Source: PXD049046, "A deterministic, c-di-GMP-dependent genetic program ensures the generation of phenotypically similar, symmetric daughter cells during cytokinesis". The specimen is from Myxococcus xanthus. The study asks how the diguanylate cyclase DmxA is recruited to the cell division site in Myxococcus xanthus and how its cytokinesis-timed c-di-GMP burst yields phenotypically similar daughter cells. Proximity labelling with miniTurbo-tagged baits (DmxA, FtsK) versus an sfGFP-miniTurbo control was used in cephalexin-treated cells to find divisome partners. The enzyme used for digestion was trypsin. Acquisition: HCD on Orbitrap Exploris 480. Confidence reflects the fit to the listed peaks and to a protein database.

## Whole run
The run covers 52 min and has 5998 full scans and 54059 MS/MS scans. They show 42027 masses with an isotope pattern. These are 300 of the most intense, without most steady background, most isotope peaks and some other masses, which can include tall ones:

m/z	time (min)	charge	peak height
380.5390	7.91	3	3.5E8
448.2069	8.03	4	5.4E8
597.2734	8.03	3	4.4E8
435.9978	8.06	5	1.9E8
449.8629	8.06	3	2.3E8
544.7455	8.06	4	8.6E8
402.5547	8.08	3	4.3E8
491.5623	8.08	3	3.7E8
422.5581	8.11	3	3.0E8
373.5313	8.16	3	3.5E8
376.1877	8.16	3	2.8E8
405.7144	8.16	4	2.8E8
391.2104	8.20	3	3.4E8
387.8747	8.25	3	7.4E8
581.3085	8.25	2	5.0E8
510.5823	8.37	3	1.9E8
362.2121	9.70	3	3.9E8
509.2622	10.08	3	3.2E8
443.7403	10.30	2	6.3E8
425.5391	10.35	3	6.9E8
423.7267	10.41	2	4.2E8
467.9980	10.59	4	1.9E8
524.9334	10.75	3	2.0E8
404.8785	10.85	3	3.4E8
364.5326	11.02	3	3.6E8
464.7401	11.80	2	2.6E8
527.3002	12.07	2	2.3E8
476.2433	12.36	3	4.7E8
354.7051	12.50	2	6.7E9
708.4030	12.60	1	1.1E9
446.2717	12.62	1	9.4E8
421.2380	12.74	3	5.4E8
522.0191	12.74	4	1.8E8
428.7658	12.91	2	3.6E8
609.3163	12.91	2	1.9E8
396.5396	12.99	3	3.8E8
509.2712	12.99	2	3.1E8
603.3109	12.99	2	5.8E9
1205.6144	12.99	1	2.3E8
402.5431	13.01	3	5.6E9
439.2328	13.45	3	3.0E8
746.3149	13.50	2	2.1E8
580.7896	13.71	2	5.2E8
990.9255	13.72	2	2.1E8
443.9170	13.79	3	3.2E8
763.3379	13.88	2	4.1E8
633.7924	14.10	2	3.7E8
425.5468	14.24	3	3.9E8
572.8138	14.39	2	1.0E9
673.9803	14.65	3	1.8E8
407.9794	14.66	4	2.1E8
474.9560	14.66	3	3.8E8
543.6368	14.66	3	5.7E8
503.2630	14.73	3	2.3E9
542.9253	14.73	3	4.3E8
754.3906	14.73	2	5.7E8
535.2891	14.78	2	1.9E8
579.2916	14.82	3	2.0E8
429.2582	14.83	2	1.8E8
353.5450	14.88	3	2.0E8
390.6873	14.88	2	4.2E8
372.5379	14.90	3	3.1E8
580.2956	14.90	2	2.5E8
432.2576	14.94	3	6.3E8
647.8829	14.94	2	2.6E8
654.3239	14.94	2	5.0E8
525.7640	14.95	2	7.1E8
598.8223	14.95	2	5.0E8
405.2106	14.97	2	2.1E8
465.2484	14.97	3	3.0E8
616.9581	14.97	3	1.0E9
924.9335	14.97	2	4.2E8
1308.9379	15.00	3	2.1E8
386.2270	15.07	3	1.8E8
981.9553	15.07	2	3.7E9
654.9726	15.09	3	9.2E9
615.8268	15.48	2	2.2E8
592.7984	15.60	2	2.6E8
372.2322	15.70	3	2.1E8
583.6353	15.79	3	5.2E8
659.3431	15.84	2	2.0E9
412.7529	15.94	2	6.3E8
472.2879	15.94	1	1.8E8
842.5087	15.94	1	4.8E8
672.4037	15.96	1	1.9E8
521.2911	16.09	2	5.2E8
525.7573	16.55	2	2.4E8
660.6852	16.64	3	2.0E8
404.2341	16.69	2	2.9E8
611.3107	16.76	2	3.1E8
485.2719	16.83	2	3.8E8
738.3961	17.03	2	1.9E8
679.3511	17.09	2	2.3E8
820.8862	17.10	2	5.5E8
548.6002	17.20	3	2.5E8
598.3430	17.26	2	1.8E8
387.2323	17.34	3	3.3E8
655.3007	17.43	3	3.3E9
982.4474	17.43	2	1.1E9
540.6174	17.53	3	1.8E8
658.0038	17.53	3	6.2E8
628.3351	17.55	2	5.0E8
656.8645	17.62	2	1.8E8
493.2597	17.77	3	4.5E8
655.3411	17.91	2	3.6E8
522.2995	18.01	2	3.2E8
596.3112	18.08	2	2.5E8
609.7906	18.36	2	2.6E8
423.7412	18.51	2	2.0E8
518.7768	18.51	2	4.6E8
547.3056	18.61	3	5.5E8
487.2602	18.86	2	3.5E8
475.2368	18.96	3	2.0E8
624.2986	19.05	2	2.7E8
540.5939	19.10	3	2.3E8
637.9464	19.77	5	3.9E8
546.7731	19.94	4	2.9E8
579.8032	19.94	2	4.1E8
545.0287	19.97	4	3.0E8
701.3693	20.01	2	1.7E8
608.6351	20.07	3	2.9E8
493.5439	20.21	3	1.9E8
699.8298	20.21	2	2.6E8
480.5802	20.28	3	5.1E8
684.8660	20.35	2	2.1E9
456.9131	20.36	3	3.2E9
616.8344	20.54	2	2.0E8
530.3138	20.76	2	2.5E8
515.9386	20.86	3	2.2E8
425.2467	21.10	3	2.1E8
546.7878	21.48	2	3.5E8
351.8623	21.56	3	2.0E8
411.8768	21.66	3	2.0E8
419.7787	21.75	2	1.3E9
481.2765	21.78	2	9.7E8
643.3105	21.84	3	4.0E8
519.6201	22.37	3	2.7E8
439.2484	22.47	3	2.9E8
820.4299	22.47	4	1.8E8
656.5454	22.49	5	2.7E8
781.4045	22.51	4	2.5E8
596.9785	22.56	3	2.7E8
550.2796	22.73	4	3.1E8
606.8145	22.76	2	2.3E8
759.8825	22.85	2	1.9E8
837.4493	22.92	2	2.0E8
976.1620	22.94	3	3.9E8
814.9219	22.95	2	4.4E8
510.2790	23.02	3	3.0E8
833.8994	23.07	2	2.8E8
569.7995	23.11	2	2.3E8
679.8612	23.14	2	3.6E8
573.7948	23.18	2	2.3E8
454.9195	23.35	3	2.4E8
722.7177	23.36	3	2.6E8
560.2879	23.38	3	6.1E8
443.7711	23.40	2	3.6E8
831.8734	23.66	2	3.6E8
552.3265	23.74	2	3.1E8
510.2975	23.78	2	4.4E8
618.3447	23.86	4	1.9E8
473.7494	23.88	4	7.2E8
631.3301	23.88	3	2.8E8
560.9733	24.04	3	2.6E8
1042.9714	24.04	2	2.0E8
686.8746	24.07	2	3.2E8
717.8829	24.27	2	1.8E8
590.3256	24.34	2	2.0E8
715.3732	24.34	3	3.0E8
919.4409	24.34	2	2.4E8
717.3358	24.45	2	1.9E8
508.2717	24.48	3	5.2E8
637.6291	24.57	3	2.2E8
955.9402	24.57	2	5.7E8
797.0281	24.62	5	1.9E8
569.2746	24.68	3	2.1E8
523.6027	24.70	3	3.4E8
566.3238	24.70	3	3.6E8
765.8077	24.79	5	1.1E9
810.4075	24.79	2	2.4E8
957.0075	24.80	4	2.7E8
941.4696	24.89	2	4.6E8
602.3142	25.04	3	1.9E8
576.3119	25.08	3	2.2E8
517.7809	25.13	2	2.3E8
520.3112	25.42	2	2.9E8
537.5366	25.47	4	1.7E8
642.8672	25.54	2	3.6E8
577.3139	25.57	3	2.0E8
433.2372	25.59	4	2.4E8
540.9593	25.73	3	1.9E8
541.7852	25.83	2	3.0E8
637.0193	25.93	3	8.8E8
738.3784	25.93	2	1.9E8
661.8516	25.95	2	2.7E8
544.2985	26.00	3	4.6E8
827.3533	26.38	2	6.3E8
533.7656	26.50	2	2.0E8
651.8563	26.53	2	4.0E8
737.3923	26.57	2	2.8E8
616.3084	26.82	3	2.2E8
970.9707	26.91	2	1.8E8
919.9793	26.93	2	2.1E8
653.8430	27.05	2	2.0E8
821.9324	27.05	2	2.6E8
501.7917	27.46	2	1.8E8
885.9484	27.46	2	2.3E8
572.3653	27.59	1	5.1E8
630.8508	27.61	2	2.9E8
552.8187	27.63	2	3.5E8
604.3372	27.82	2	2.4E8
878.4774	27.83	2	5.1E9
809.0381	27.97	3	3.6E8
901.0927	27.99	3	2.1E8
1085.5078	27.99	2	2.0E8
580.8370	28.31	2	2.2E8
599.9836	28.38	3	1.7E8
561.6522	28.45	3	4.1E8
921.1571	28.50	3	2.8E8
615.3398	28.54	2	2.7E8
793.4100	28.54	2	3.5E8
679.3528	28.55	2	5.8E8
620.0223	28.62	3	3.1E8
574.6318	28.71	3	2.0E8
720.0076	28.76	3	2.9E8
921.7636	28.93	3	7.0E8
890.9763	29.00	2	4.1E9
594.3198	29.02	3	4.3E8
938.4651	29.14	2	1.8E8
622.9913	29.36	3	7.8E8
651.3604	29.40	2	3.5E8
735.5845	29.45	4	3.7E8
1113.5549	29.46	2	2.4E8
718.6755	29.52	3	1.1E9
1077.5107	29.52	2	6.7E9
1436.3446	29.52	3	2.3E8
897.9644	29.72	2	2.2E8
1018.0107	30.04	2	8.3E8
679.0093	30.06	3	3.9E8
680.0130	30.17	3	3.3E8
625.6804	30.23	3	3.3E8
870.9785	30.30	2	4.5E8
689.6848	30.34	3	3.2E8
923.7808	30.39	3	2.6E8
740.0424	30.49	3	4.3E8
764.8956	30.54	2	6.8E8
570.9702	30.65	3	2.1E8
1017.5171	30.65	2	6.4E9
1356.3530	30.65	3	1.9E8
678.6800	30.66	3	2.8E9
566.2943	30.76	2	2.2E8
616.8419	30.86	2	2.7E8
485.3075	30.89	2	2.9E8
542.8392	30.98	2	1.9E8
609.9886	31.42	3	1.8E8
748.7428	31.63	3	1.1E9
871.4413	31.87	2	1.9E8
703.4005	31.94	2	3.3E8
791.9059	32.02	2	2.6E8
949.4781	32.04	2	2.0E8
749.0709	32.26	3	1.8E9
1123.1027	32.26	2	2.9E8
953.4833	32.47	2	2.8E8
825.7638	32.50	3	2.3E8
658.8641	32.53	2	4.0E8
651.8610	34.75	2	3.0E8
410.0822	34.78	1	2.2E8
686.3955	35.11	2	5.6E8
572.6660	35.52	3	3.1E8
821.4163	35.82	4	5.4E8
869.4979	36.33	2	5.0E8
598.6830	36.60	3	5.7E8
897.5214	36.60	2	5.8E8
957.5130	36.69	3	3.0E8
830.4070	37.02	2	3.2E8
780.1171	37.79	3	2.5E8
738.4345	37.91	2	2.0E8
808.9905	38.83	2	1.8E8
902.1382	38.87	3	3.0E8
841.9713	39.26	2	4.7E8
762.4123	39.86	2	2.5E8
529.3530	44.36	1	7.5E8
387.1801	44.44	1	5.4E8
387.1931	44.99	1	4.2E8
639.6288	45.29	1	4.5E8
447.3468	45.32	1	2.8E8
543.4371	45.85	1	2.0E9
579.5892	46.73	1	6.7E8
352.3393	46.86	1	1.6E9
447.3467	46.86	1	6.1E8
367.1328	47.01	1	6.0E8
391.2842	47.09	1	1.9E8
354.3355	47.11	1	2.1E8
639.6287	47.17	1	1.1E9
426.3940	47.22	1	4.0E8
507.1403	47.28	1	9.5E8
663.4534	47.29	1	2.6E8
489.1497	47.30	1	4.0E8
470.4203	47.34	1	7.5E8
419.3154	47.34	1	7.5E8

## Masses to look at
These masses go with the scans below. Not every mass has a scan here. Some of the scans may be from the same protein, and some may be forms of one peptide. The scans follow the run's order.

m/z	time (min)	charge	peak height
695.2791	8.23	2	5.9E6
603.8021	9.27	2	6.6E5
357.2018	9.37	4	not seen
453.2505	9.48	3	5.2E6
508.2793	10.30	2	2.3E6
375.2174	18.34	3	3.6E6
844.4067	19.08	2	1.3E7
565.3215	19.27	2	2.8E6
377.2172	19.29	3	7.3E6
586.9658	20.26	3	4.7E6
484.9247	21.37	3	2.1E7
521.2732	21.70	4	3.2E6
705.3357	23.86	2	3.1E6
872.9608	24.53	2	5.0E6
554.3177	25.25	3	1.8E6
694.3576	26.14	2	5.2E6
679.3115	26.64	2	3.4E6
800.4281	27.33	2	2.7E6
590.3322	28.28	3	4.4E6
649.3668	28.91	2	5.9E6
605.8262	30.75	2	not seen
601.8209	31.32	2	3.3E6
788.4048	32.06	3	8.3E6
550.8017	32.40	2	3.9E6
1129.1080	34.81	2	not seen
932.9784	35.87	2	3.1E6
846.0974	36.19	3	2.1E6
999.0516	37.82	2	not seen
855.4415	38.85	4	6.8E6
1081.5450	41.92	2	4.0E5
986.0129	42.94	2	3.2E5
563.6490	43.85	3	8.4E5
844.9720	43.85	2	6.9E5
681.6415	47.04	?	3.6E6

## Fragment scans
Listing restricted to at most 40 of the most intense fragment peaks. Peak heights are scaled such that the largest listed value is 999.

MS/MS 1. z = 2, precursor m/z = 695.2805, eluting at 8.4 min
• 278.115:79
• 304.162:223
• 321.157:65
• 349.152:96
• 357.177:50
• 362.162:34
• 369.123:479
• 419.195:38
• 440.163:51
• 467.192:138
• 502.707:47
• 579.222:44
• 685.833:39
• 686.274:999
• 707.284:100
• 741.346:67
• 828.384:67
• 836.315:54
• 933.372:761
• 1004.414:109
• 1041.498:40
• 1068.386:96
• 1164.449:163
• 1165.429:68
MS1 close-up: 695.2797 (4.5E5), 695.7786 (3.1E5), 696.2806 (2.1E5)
Plausible peptides:
  QPC(+57.02)APEQC(+57.02)DER | 0.99
Fragment ions: {"304.162": "y2", "369.123": "b3-NH3", "419.195": "y3", "440.163": "b4-NH3", "467.192": "y7^2", "502.707": "y8^2", "579.222": "y4", "686.274": "prec-H2O^2", "707.284": "y5", "836.315": "y6", "933.372": "y7", "1004.414": "y8", "1068.386": "b9-H2O", "1164.449": "y9"}

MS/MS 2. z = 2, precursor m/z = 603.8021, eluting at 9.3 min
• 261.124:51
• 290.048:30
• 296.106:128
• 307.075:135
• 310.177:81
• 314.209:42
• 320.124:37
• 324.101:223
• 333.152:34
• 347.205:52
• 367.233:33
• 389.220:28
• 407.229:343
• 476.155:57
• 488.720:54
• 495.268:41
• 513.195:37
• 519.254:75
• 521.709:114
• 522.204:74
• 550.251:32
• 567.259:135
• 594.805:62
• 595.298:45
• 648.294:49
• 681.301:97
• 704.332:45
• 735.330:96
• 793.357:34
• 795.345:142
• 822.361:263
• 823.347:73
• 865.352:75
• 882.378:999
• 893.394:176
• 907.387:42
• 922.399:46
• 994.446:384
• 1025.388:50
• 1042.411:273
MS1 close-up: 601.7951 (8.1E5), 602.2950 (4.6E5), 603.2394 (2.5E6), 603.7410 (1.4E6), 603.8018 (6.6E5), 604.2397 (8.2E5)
Plausible peptides:
  VLTASSEGDTAR | 0.99
Fragment ions: {"314.209": "b3", "347.205": "y3", "367.233": "b4-H2O", "488.720": "y10-H2O^2", "519.254": "y5", "594.805": "prec-H2O^2", "648.294": "y6", "735.330": "y7", "822.361": "y8", "893.394": "y9", "994.446": "y10"}
Apparently also in the isolation window: YC(+57.02)SNNC(+57.02)PYK [z=2] - y2 310.177, b2 324.101, y3 407.229, y4 567.259, y5 681.301, y6 795.345, y7 882.378, y8 1042.411

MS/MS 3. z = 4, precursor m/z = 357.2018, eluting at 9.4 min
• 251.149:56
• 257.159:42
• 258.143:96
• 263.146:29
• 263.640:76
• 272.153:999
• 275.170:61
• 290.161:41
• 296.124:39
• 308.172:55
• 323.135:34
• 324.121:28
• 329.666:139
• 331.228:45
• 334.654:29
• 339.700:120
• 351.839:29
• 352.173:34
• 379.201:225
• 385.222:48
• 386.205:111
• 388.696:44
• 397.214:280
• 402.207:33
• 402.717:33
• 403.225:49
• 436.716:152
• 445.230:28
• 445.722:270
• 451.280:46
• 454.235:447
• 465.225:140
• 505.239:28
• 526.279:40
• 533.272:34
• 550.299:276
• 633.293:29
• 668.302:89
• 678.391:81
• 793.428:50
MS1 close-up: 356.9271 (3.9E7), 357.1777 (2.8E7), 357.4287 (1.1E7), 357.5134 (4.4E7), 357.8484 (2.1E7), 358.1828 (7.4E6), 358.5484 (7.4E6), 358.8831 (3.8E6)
Plausible peptides: no reliable match

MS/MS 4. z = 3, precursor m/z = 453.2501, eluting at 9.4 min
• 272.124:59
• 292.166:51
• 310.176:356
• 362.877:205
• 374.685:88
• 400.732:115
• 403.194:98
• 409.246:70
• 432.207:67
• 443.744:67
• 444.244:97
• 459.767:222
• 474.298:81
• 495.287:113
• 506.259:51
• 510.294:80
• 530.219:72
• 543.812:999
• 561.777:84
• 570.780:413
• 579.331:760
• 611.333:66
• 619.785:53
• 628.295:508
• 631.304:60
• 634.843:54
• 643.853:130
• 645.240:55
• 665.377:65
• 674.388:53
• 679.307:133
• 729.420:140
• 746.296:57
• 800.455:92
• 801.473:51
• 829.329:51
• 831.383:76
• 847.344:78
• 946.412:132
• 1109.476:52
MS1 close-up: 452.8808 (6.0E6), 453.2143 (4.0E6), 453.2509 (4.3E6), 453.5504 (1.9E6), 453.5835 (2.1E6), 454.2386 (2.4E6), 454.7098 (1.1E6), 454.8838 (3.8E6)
Plausible peptides:
  AEAPAPRPAPQPR | 0.99
Fragment ions: {"272.124": "b3", "362.877": "y10^3", "459.767": "y8^2", "495.287": "y9^2", "543.812": "y10^2", "579.331": "y11^2", "634.843": "y12-H2O^2", "643.853": "y12^2", "665.377": "y6"}
Apparently also in the isolation window: TDEREDTTVYK [z=3] - y2 310.176, y3 409.246, y4 510.294, b6 746.296, b7 847.344

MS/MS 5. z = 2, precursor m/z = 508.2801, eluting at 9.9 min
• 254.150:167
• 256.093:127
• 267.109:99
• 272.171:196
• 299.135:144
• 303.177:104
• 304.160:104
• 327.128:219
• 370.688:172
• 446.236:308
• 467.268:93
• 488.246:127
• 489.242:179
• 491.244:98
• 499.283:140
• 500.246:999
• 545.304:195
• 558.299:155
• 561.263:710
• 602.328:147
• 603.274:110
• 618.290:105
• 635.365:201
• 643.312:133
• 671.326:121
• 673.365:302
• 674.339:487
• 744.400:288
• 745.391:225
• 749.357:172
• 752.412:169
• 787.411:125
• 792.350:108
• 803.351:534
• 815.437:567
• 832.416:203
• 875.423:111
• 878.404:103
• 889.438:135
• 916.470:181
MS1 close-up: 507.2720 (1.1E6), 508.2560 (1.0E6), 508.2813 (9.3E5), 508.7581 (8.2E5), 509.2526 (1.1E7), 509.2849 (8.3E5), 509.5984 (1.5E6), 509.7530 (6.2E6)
Plausible peptides:
  VTAAQEAVAR | 0.99
Fragment ions: {"254.150": "b3-H2O", "545.304": "y5", "671.326": "b7", "673.365": "y6", "744.400": "y7", "815.437": "y8"}
Apparently also in the isolation window: AADSAIADGAR [z=2] - y3 303.177, y5 489.242, y6 602.328, y9 875.423

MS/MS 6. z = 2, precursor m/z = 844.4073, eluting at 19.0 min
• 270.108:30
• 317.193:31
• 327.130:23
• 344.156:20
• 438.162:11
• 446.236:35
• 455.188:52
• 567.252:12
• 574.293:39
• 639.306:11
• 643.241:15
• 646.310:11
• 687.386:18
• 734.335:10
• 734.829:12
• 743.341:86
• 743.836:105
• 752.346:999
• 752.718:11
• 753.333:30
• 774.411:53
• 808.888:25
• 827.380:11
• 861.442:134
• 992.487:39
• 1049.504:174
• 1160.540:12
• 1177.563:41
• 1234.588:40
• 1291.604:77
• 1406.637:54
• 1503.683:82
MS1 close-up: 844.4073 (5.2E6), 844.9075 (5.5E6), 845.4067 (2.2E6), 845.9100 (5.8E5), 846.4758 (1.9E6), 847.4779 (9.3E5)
Plausible peptides:
  ALPDGGQGMSSLQEAAR | 0.99
Fragment ions: {"270.108": "internal PDG", "317.193": "y3", "327.130": "internal PDGG", "446.236": "y4", "455.188": "internal PDGGQ", "574.293": "y5", "639.306": "b7", "646.310": "y13^2", "743.341": "y15-H2O^2", "743.836": "y15-NH3^2", "752.346": "y15^2", "774.411": "y7", "808.888": "y16^2", "861.442": "y8", "992.487": "y9", "1049.504": "y10", "1160.540": "y11-NH3", "1177.563": "y11", "1234.588": "y12", "1291.604": "y13", "1406.637": "y14", "1503.683": "y15"}

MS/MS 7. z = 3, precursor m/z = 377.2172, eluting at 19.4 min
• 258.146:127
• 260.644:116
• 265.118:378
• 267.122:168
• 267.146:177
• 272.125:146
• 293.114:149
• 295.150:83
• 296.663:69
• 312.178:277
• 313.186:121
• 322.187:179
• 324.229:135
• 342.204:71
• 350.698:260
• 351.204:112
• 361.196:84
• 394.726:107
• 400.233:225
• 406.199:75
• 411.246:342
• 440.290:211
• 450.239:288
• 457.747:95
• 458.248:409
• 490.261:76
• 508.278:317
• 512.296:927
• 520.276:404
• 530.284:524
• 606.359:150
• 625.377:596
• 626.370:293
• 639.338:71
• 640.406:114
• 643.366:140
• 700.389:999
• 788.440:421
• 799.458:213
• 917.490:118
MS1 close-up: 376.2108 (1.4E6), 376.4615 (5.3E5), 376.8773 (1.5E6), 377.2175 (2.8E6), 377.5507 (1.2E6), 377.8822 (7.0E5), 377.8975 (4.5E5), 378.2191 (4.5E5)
Plausible peptides:
  VLEYLTVHR | 0.99
Fragment ions: {"295.150": "y2-NH3", "312.178": "y2", "342.204": "b3", "394.726": "y6^2", "406.199": "internal LEY", "411.246": "y3", "450.239": "y7-H2O^2", "512.296": "y4", "625.377": "y5", "788.440": "y6", "917.490": "y7"}

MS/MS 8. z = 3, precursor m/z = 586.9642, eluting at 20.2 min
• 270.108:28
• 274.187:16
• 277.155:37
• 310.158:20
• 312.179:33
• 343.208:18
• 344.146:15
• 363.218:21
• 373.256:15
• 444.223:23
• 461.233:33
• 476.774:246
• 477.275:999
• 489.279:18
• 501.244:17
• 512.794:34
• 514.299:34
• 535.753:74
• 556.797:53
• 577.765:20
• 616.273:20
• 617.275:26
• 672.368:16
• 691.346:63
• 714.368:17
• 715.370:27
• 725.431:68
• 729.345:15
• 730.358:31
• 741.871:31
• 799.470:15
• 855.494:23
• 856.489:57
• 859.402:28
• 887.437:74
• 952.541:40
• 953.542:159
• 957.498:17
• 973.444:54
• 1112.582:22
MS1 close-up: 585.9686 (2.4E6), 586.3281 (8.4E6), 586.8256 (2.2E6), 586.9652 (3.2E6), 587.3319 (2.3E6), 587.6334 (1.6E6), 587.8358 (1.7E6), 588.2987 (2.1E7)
Plausible peptides:
  LYTPGDPKPWDSVQR | 0.90
Fragment ions: {"277.155": "b2", "444.223": "y7^2", "461.233": "y12^3", "489.279": "y4", "556.797": "y9^2", "691.346": "y12^2", "741.871": "y13^2", "887.437": "y7", "1112.582": "y9"}

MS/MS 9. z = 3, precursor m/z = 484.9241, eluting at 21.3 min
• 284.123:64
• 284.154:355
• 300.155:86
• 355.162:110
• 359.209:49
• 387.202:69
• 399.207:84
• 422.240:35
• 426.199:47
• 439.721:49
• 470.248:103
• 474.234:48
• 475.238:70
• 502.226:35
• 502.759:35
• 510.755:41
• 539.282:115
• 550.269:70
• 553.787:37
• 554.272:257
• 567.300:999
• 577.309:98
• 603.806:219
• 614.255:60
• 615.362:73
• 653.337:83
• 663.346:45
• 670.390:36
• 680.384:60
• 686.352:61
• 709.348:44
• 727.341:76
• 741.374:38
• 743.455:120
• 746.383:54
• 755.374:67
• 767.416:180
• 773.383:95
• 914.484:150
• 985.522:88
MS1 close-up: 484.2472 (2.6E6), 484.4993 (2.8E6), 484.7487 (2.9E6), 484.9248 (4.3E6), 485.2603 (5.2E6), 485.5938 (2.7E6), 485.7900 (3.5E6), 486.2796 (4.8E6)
Plausible peptides:
  LADPAAFSIPASHR | 0.99
Fragment ions: {"284.123": "internal ADP", "284.154": "y5^2", "300.155": "b3", "355.162": "internal ADPA", "387.202": "internal PAAF", "399.207": "y3", "470.248": "y4", "474.234": "internal PAAFS", "539.282": "b6", "550.269": "y5-NH3", "567.300": "y5", "577.309": "y11^2", "680.384": "y6", "686.352": "b7", "755.374": "b8-H2O", "767.416": "y7", "773.383": "b8", "914.484": "y8", "985.522": "y9"}

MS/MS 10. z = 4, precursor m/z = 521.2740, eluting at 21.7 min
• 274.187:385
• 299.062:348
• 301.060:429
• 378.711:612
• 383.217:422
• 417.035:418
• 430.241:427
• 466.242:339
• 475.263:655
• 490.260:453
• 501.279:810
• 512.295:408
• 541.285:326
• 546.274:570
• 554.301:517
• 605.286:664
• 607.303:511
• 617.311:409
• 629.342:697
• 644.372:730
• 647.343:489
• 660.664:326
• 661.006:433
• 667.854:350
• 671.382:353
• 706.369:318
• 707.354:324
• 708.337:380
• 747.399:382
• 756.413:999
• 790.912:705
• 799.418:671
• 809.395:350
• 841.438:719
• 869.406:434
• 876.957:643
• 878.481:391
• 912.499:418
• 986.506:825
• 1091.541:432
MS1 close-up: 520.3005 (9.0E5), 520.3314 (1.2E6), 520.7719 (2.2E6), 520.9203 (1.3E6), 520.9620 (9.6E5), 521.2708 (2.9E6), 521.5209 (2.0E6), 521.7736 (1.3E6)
Plausible peptides:
  LSEATSSIGHITEPLYHAR | 0.90
Fragment ions: {"378.711": "y6^2", "383.217": "y3", "541.285": "y9-H2O^2", "546.274": "y4", "647.343": "y11^2", "747.399": "y13^2", "756.413": "y6", "790.912": "y14^2", "841.438": "y15^2", "876.957": "y16^2", "986.506": "y8"}

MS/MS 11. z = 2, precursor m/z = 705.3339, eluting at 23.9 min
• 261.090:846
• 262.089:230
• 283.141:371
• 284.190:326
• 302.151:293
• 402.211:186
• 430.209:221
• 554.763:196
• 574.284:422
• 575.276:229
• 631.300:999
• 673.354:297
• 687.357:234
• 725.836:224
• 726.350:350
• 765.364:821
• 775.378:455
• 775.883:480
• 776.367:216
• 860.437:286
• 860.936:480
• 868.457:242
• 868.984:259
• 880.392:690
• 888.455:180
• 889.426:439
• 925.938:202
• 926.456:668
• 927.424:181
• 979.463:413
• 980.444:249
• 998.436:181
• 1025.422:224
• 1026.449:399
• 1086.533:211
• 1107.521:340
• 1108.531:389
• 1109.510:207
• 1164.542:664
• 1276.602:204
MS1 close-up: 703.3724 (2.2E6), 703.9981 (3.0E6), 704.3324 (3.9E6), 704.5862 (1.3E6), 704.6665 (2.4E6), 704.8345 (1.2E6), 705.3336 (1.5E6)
Plausible peptides:
  FPGGAVDGPSYWR selected as M+1 | 0.99
Fragment ions: {"283.141": "internal PGGA", "302.151": "b3", "402.211": "a5", "430.209": "b5", "631.300": "y12^2", "765.364": "y6", "880.392": "y7", "979.463": "y8", "1107.521": "y10", "1108.531": "y10 isotope", "1164.542": "y11"}

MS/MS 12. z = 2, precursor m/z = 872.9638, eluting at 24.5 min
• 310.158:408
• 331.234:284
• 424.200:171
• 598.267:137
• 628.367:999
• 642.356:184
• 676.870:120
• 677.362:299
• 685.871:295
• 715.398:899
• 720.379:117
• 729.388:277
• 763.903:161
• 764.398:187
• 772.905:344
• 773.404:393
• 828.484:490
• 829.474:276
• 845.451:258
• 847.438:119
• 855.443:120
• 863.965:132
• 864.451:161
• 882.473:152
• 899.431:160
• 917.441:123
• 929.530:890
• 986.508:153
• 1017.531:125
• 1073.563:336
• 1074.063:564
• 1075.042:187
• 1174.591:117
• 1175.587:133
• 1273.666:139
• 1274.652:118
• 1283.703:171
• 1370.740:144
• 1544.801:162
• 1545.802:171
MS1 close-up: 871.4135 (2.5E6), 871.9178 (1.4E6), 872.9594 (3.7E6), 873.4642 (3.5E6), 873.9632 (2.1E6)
Plausible peptides:
  SISSSK(+226.08)TLSPAELAK | 0.90
Fragment ions: {"331.234": "y3", "628.367": "y6", "642.356": "y10^2", "676.870": "y11-H2O^2", "677.362": "y11-NH3^2", "685.871": "y11^2", "715.398": "y7", "720.379": "y12-H2O^2", "729.388": "y12^2", "763.903": "y13-H2O^2", "764.398": "b13^2", "772.905": "y13^2", "773.404": "y13^2 isotope", "828.484": "y8", "864.451": "prec-NH3^2", "899.431": "b7-H2O", "917.441": "b7", "929.530": "y9", "1283.703": "y10", "1370.740": "y11", "1544.801": "y13", "1545.802": "y13 isotope"}

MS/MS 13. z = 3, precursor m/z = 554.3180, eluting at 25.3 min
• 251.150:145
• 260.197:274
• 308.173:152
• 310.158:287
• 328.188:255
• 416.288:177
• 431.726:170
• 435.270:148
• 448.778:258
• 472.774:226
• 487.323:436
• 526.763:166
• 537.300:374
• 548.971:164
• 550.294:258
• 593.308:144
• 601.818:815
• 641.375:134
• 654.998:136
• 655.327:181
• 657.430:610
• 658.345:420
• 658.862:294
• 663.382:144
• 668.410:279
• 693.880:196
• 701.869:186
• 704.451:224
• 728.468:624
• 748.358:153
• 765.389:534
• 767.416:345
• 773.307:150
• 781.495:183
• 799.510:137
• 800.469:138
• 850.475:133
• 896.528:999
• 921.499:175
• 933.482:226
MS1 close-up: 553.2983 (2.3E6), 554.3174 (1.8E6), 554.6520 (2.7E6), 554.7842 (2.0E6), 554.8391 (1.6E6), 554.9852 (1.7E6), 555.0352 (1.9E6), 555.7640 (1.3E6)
Plausible peptides:
  TNIGHLEPAAGIAGVIK | 0.90
Fragment ions: {"260.197": "y2", "308.173": "internal IGH", "416.288": "y4", "431.726": "b8^2", "448.778": "y10^2", "487.323": "y5", "657.430": "y7", "728.468": "y8", "748.358": "b7-NH3", "765.389": "b7", "799.510": "y9", "933.482": "b9"}

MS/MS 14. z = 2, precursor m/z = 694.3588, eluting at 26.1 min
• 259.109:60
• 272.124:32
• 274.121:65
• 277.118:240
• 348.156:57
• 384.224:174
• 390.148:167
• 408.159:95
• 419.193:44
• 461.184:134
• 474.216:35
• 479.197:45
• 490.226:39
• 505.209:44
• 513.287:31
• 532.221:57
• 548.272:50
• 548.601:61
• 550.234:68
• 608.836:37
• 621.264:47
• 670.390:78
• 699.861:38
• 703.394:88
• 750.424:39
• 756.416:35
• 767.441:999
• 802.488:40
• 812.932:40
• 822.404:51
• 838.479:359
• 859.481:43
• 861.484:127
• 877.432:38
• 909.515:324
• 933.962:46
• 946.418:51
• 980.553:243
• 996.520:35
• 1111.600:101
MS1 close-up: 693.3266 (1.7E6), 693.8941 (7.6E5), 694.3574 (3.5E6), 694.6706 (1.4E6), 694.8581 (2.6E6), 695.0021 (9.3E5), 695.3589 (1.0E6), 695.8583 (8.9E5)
Plausible peptides:
  EFMAAAPPLIDGR | 0.99
Fragment ions: {"259.109": "b2-H2O", "274.121": "internal MAA", "277.118": "b2", "384.224": "y7^2", "390.148": "b3-H2O", "408.159": "b3", "461.184": "b4-H2O", "479.197": "b4", "532.221": "b5-H2O", "550.234": "b5", "670.390": "y6", "767.441": "y7", "838.479": "y8", "909.515": "y9", "980.553": "y10", "1111.600": "y11"}

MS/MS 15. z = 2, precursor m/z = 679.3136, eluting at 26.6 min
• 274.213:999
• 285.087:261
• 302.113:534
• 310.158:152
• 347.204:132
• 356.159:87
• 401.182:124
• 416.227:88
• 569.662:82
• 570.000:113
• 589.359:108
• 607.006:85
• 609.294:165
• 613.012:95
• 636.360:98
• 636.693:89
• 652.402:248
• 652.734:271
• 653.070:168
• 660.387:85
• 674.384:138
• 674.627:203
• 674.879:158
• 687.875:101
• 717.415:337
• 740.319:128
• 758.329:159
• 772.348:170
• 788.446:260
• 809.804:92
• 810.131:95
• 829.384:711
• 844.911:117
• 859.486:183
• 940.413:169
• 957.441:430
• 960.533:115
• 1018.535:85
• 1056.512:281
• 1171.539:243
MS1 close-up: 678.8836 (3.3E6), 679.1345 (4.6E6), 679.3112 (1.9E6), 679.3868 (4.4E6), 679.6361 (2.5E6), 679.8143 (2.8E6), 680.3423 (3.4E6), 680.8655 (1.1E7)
Plausible peptides:
  WDVQGYFDATR | 0.99
Fragment ions: {"302.113": "b2", "347.204": "y3", "401.182": "b3", "609.294": "y5", "829.384": "y7", "940.413": "y8-NH3", "957.441": "y8", "1056.512": "y9", "1171.539": "y10"}

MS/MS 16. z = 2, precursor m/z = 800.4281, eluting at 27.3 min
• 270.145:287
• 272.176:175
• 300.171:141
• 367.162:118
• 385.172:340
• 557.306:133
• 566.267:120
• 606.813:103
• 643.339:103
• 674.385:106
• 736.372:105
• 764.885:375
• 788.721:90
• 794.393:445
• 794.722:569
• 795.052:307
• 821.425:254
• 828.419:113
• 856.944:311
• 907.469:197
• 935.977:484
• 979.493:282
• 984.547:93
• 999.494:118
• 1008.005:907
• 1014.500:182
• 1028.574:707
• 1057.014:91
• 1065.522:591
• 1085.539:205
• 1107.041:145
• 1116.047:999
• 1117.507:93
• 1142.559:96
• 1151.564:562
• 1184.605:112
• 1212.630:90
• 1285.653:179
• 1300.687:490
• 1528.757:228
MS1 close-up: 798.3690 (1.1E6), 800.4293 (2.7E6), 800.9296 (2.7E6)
Plausible peptides:
  LWGGGTPSAVALVSER | 0.60
  other | 0.40
Fragment ions: {"272.176": "a2", "300.171": "b2", "674.385": "y6", "979.493": "b11-H2O", "1028.574": "y10", "1300.687": "y14"}

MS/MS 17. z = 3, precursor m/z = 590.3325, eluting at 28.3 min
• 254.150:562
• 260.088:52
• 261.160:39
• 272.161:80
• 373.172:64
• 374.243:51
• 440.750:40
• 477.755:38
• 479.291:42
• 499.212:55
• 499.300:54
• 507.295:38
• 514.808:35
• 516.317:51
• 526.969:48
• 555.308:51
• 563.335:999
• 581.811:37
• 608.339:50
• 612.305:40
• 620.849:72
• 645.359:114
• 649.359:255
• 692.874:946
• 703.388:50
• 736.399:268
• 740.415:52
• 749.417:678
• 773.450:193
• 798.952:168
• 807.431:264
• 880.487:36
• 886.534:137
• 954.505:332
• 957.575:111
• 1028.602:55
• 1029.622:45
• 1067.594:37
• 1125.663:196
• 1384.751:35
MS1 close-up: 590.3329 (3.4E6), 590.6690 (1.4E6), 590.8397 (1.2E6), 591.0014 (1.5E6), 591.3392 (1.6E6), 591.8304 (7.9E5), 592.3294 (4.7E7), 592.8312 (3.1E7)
Plausible peptides:
  ATVLSGDPAALKEVLER | 0.99
Fragment ions: {"254.150": "b3-H2O", "260.088": "internal SGD", "272.161": "b3", "373.172": "internal LSGD", "479.291": "y8^2", "514.808": "y9^2", "516.317": "y4", "563.335": "y10^2", "620.849": "y11^2", "645.359": "y5", "649.359": "y12^2", "692.874": "y13^2", "740.415": "y14-H2O^2", "749.417": "y14^2", "773.450": "y6", "798.952": "y15^2", "886.534": "y7", "957.575": "y8", "1028.602": "y9", "1125.663": "y10", "1384.751": "y13"}

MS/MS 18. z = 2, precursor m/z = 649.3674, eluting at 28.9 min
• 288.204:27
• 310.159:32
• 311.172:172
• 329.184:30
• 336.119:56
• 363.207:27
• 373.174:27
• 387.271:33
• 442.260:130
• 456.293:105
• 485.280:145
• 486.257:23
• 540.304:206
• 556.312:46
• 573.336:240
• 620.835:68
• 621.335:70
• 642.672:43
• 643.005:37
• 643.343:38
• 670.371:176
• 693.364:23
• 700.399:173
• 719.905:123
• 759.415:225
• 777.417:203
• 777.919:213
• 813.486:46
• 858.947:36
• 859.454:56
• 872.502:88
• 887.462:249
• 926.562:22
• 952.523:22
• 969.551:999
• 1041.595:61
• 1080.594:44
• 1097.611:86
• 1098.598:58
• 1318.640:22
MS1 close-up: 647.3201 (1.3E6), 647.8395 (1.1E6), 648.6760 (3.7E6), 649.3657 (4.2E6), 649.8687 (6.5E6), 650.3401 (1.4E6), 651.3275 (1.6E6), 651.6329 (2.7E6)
Plausible peptides:
  VTQPLWGEVLR | 0.99
Fragment ions: {"288.204": "y2", "311.172": "b3-H2O", "329.184": "b3", "387.271": "y3", "485.280": "y8^2", "540.304": "y9-H2O^2", "556.312": "y5-NH3", "573.336": "y5", "759.415": "y6", "872.502": "y7", "952.523": "y8-NH3", "969.551": "y8", "1080.594": "y9-NH3", "1097.611": "y9"}
Apparently also in the isolation window: TGVDLLPDTVLR [z=2] - b4 373.174, b5 486.257, y6 700.399, y7 813.486, y8 926.562, y9 1041.595

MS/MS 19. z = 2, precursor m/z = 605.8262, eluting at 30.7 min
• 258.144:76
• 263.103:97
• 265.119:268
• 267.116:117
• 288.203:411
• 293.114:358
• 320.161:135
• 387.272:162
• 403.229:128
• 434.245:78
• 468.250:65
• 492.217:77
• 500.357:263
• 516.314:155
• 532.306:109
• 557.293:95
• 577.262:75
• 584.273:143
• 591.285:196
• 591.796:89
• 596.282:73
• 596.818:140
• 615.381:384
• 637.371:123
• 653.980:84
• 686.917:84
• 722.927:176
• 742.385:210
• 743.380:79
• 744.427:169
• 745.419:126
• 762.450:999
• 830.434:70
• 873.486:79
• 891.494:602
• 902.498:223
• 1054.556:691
Plausible peptides:
  GVYEFDLVLR | 0.99
Fragment ions: {"263.103": "internal FD", "265.119": "internal YE-CO", "288.203": "y2", "293.114": "internal YE", "320.161": "b3", "387.272": "y3", "500.357": "y4", "596.818": "prec-H2O^2", "615.381": "y5", "745.419": "y6-NH3", "762.450": "y6", "873.486": "y7-H2O", "891.494": "y7", "1054.556": "y8"}
Apparently also in the isolation window: AAETLAADGISAEVIDLR [z=3] - y3 403.229, y4 516.314, b6 557.293, y6 744.427, y8 902.498

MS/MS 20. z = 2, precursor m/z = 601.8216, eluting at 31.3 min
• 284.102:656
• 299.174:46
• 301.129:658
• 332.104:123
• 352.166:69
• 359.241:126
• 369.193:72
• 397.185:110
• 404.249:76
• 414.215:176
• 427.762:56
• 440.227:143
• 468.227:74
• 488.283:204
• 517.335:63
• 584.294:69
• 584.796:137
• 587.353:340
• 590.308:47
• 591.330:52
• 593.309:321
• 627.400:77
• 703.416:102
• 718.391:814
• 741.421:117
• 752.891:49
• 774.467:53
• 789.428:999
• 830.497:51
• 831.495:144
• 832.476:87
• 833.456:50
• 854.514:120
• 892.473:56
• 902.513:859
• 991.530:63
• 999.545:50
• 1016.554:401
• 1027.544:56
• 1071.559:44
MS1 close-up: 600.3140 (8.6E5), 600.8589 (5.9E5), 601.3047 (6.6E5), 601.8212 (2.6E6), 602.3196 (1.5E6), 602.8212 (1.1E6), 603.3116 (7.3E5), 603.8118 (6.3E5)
Plausible peptides:
  WNLAMVEAIR | 0.99
Fragment ions: {"284.102": "b2-NH3", "299.174": "internal NLA", "301.129": "b2", "359.241": "y3", "397.185": "b3-NH3", "414.215": "b3", "468.227": "b4-NH3", "488.283": "y4", "587.353": "y5", "593.309": "prec-NH3^2", "718.391": "y6", "789.428": "y7", "902.513": "y8", "1016.554": "y9"}

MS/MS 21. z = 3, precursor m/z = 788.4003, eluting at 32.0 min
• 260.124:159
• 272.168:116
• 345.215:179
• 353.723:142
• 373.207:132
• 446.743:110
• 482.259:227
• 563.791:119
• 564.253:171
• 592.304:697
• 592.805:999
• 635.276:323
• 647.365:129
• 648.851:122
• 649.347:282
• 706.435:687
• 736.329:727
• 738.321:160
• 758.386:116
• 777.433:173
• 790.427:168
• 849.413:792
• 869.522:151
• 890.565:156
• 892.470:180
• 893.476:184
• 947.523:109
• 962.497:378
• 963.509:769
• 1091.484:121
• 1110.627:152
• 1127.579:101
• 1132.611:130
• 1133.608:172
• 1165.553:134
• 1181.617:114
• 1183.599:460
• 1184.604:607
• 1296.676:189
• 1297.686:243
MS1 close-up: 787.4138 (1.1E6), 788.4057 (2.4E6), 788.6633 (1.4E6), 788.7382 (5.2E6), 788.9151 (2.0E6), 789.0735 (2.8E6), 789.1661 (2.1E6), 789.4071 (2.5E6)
Plausible peptides: unidentified

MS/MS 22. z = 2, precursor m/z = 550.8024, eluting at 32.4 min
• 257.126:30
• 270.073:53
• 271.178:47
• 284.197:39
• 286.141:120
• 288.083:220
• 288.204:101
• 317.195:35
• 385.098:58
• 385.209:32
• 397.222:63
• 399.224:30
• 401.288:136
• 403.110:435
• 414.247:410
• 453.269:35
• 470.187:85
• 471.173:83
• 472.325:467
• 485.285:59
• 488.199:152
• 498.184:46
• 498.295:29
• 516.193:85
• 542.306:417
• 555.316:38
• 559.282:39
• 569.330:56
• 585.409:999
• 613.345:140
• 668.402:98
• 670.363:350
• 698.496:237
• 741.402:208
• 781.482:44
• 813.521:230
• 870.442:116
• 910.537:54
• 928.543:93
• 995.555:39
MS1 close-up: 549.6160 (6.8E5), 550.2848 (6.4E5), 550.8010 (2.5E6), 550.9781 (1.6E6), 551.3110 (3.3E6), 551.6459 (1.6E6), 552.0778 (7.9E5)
Plausible peptides:
  DGDDILALIR | 0.99
Fragment ions: {"270.073": "b3-H2O", "271.178": "y2-NH3", "288.083": "b3", "288.204": "y2", "385.098": "b4-H2O", "401.288": "y3", "403.110": "b4", "472.325": "y4", "488.199": "a5", "498.184": "b5-H2O", "516.193": "b5", "585.409": "y5", "698.496": "y6", "813.521": "y7", "910.537": "y8-H2O", "928.543": "y8"}

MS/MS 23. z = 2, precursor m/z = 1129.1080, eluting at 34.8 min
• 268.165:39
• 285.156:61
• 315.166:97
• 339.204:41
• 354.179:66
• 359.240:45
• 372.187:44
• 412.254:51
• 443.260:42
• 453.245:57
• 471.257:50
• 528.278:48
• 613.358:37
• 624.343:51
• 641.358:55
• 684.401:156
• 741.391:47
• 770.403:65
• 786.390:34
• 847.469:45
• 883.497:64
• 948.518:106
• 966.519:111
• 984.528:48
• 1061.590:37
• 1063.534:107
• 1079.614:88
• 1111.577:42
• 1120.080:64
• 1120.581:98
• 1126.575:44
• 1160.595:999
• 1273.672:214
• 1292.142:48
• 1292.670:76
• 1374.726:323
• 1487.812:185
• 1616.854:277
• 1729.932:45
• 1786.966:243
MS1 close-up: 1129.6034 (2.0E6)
Plausible peptides:
  VGQSVGIELTLPDTYPVEALR | 0.99
Fragment ions: {"285.156": "b3", "315.166": "internal QSV", "354.179": "b4-H2O", "359.240": "y3", "372.187": "b4", "443.260": "a5", "453.245": "b5-H2O", "471.257": "b5", "528.278": "b6", "624.343": "b7-NH3", "641.358": "b7", "684.401": "y6", "770.403": "b8", "847.469": "y7", "883.497": "b9", "948.518": "y8", "966.519": "b10-H2O", "984.528": "b10", "1063.534": "y9", "1079.614": "b11-H2O", "1120.581": "prec-NH3^2", "1160.595": "y10", "1273.672": "y11", "1292.670": "b13-NH3", "1374.726": "y12", "1487.812": "y13", "1616.854": "y14", "1729.932": "y15", "1786.966": "y16"}

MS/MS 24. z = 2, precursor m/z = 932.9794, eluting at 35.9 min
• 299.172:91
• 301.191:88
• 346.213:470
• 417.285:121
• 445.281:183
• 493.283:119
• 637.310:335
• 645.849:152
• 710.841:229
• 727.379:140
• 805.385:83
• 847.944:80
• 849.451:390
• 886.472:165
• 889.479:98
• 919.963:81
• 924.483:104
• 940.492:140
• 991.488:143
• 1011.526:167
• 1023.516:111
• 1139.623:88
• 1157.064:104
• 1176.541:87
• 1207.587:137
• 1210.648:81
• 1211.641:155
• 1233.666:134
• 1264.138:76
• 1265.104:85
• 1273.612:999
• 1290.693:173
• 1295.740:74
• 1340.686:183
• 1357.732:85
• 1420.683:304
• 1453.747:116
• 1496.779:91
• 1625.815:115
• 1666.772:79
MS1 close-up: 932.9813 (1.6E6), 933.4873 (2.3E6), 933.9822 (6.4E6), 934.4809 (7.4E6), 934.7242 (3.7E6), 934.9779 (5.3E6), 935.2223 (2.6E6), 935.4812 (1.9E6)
Plausible peptides:
  VVFVFPGQGSQWLGMGR | 0.90
Fragment ions: {"346.213": "b3", "417.285": "a4", "445.281": "b4", "493.283": "internal VFVF", "637.310": "y12^2", "710.841": "y13^2", "991.488": "y9", "1273.612": "y12", "1420.683": "y13"}
Apparently also in the isolation window: IQEGVESLAGYADIFVR [z=2] - y8 940.492, y9 1011.526, y11 1211.641, y12 1340.686, y14 1496.779, y15 1625.815

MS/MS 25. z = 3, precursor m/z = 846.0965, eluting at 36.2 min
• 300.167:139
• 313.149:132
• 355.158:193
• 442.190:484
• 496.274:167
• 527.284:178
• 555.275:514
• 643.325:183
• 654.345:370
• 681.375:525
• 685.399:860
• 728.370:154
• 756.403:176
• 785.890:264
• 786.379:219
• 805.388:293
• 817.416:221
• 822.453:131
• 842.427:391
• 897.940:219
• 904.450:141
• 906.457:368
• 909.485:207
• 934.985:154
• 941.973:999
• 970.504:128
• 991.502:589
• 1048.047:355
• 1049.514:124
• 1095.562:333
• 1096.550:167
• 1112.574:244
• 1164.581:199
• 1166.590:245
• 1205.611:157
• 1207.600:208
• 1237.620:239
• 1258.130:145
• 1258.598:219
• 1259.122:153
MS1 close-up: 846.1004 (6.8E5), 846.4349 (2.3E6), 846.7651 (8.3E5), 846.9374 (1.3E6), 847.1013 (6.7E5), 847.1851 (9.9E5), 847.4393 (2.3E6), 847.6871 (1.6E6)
Plausible peptides:
  SPQELVAQLDAFAAGESHPGLSVGR | 0.99
Fragment ions: {"313.149": "b3", "355.158": "internal PQE", "442.190": "b4", "527.284": "a5", "555.275": "b5", "654.345": "b6", "685.399": "y7", "728.370": "y15^2", "785.890": "y16^2", "822.453": "y8", "842.427": "y17^2", "897.940": "y18-NH3^2", "906.457": "y18^2", "909.485": "y9", "941.973": "y19^2", "991.502": "y20^2", "1048.047": "y21^2", "1095.562": "y11", "1112.574": "y22^2", "1166.590": "y12", "1237.620": "y13"}

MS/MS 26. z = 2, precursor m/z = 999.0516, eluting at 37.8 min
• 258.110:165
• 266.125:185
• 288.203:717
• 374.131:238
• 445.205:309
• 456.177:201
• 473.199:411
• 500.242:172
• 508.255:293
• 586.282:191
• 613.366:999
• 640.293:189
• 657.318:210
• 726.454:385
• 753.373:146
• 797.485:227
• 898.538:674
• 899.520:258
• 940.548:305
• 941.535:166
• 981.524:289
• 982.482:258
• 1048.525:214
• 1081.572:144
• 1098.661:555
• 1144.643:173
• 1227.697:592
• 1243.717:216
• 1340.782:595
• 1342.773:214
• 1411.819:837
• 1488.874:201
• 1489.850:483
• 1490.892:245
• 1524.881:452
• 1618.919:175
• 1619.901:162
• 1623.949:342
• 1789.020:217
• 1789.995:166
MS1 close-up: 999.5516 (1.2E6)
Plausible peptides:
  NSDGVIALETVTALPIDLR | 0.99
Fragment ions: {"288.203": "y2", "374.131": "b4", "445.205": "a5", "456.177": "b5-NH3", "473.199": "b5", "586.282": "b6", "613.366": "y5", "640.293": "b7-NH3", "657.318": "b7", "726.454": "y6", "753.373": "b8-NH3", "797.485": "y7", "898.538": "y8", "982.482": "b10-H2O", "1098.661": "y10", "1227.697": "y11", "1340.782": "y12", "1411.819": "y13", "1524.881": "y14", "1623.949": "y15"}

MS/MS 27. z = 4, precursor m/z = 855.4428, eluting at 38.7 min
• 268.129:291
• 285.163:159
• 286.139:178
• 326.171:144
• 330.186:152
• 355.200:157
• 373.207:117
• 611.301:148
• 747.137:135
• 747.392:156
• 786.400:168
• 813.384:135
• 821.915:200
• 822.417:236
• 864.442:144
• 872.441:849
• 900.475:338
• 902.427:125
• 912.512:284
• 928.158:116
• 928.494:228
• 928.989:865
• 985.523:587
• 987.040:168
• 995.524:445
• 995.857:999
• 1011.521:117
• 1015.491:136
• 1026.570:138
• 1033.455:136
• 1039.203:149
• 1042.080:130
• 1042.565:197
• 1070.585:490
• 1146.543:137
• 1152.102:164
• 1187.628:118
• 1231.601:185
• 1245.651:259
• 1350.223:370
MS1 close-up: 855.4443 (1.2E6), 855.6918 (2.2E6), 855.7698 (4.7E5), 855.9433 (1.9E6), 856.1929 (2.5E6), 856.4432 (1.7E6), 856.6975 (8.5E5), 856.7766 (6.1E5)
Plausible peptides: unidentified

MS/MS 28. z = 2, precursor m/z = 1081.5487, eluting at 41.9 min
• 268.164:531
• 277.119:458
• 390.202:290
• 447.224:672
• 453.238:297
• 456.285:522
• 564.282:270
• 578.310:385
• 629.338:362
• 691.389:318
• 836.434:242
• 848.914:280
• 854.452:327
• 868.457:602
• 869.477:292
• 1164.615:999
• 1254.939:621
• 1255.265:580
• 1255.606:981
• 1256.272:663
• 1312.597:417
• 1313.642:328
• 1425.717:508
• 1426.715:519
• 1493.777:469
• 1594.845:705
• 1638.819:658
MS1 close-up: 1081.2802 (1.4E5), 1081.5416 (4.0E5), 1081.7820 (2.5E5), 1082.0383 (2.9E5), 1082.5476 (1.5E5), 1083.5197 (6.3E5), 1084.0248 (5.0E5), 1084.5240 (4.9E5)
Plausible peptides:
  APVANAGGVLDDLDYLFGQAR | 0.90
Fragment ions: {"268.164": "b3", "453.238": "b5", "564.282": "b7-NH3", "578.310": "y5", "691.389": "y6", "854.452": "y7", "1312.597": "y11", "1425.717": "y12", "1426.715": "y12 isotope", "1638.819": "y15"}

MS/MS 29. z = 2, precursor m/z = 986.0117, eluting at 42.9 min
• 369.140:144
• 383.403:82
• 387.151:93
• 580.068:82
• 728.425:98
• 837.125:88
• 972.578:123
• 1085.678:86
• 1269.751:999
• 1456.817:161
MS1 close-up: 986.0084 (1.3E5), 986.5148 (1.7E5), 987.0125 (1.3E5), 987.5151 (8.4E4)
Plausible peptides:
  EQEEWPSLLASLGALATR | 0.90
Fragment ions: {"369.140": "b3-H2O", "387.151": "b3", "728.425": "y14^2", "972.578": "y10", "1085.678": "y11", "1269.751": "y13"}

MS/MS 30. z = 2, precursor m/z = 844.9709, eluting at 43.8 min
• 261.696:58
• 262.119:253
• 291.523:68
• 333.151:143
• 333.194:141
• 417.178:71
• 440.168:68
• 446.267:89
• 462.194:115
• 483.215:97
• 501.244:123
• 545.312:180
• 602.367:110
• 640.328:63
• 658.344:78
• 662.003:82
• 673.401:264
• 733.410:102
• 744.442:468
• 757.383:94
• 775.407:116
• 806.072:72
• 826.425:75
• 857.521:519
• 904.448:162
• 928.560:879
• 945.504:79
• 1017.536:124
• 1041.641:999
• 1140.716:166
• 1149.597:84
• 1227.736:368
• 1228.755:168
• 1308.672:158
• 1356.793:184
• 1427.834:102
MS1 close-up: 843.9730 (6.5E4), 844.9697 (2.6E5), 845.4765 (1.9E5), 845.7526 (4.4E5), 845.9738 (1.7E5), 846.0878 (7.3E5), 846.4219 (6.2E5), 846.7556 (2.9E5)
Plausible peptides:
  FNAESVLALANLLGTR | 0.99
Fragment ions: {"262.119": "b2", "333.151": "b3", "333.194": "y3", "446.267": "y4", "462.194": "b4", "673.401": "y6", "744.442": "y7", "857.521": "y8", "928.560": "y9", "945.504": "b9", "1041.641": "y10", "1140.716": "y11", "1227.736": "y12", "1356.793": "y13", "1427.834": "y14"}
Apparently also in the isolation window: GLVEQMVNDQLGSFLEETPMVAK [z=3] - y5 545.312, y7 775.407, y8 904.448, y9 1017.536

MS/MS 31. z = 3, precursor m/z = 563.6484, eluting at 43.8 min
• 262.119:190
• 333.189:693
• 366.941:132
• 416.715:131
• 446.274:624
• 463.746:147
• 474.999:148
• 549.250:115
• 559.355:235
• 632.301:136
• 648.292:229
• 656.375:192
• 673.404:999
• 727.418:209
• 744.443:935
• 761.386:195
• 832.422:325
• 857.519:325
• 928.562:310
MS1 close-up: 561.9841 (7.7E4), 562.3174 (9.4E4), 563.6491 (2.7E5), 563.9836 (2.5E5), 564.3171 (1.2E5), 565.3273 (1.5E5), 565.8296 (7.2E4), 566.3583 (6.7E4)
Same neutral mass as scan 30, in a different charge state and at about the same time. Shared peaks include scan 30's b2, y3, y4, y6, y7, y8 and y9.
Plausible peptides:
  FNAESVLALANLLGTR | 0.99
Fragment ions: {"262.119": "b2", "333.189": "y3", "446.274": "y4", "559.355": "y5", "648.292": "b6", "656.375": "y6-NH3", "673.404": "y6", "727.418": "y7-NH3", "744.443": "y7", "761.386": "b7", "832.422": "b8", "857.519": "y8", "928.562": "y9"}

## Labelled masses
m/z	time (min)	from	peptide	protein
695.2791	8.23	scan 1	QPC(+57.02)APEQC(+57.02)DER	rfbC
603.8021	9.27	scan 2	VLTASSEGDTAR	rfbC
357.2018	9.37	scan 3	no label	-
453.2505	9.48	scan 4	AEAPAPRPAPQPR	Tetratricopeptide repeat protein (A0A7Y4IQR6)
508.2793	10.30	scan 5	VTAAQEAVAR	rfbC
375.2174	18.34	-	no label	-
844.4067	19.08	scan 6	ALPDGGQGMSSLQEAAR	rfbC
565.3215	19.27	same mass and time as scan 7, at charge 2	VLEYLTVHR	rfbC
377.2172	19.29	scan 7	VLEYLTVHR	rfbC
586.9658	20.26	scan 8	LYTPGDPKPWDSVQR	Uncharacterized protein (Q1D4F9)
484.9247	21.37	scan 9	LADPAAFSIPASHR	rfbC
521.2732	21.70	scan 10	LSEATSSIGHITEPLYHAR	rfbC
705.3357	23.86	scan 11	FPGGAVDGPSYWR selected as M+1	Polyketide synthase type I (Q1D3S9)
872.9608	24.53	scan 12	SISSSK(+226.08)TLSPAELAK	Tetratricopeptide repeat protein (A0A7Y4IQR6)
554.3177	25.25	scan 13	TNIGHLEPAAGIAGVIK	Polyketide synthase type I (Q1D3S9)
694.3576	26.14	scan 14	EFMAAAPPLIDGR	Uncharacterized protein (Q1D4F9)
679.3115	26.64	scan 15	WDVQGYFDATR	Polyketide synthase type I (Q1D3S9)
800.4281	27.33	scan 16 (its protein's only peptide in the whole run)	LWGGGTPSAVALVSER (uncertain)	mnmE, if the peptide is right (rests on one peptide)
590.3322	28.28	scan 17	ATVLSGDPAALKEVLER	Polyketide synthase type I (Q1D3S9)
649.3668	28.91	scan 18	VTQPLWGEVLR	rfbC
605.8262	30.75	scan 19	GVYEFDLVLR	Polyketide synthase type I (Q1D3S9)
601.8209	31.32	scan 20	WNLAMVEAIR	rfbC
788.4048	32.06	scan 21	no label	-
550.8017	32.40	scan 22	DGDDILALIR	Polyketide synthase type I (Q1D3S9)
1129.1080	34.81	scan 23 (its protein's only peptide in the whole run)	VGQSVGIELTLPDTYPVEALR	Peptidylprolyl isomerase (A0AAE6FWN9) (rests on one peptide)
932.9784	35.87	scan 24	VVFVFPGQGSQWLGMGR	Polyketide synthase type I (Q1D3S9)
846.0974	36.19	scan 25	SPQELVAQLDAFAAGESHPGLSVGR	Polyketide synthase type I (Q1D3S9)
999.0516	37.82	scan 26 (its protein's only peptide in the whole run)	NSDGVIALETVTALPIDLR	HEAT repeat domain-containing protein (Q1CW01) (rests on one peptide)
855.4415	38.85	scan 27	no label	-
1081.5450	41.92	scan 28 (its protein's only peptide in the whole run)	APVANAGGVLDDLDYLFGQAR	Type II secretion system protein GspE N-terminal domain-containing protein (Q84FB9) (rests on one peptide)
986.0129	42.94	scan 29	EQEEWPSLLASLGALATR	Polyketide synthase type I (Q1D3S9)
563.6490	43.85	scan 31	FNAESVLALANLLGTR	rfbC
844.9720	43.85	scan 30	FNAESVLALANLLGTR	rfbC
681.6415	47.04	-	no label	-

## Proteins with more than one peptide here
- Scans 1, 2, 5, 6, 7, 9, 10, 18, 20, 30 and 31: 10 peptides of O-antigen biosynthesis protein RfbC (rfbC, Q50864). These scans cover residues 36-46, 63-93, 132-140, 204-213, 251-261, 266-281, 305-314, 380-391 and 501-519 of its 1275 residues.
- Scans 4 and 12: 2 peptides of Tetratricopeptide repeat protein (HNV28_35495, A0A7Y4IQR6). These scans cover residues 2-16 and 205-217 of its 787 residues.
- Scans 8 and 14: 2 peptides of Uncharacterized protein (MXAN_4289, Q1D4F9). These scans cover residues 116-128 and 290-304 of its 496 residues.
- Scans 11, 13, 15, 17, 19, 22, 24, 25 and 29: 9 peptides of Polyketide synthase type I (MXAN_4526, Q1D3S9). These scans cover residues 47-59, 76-86, 290-299, 380-396, 534-558, 565-581, 726-742, 866-883 and 1191-1200 of its 2146 residues.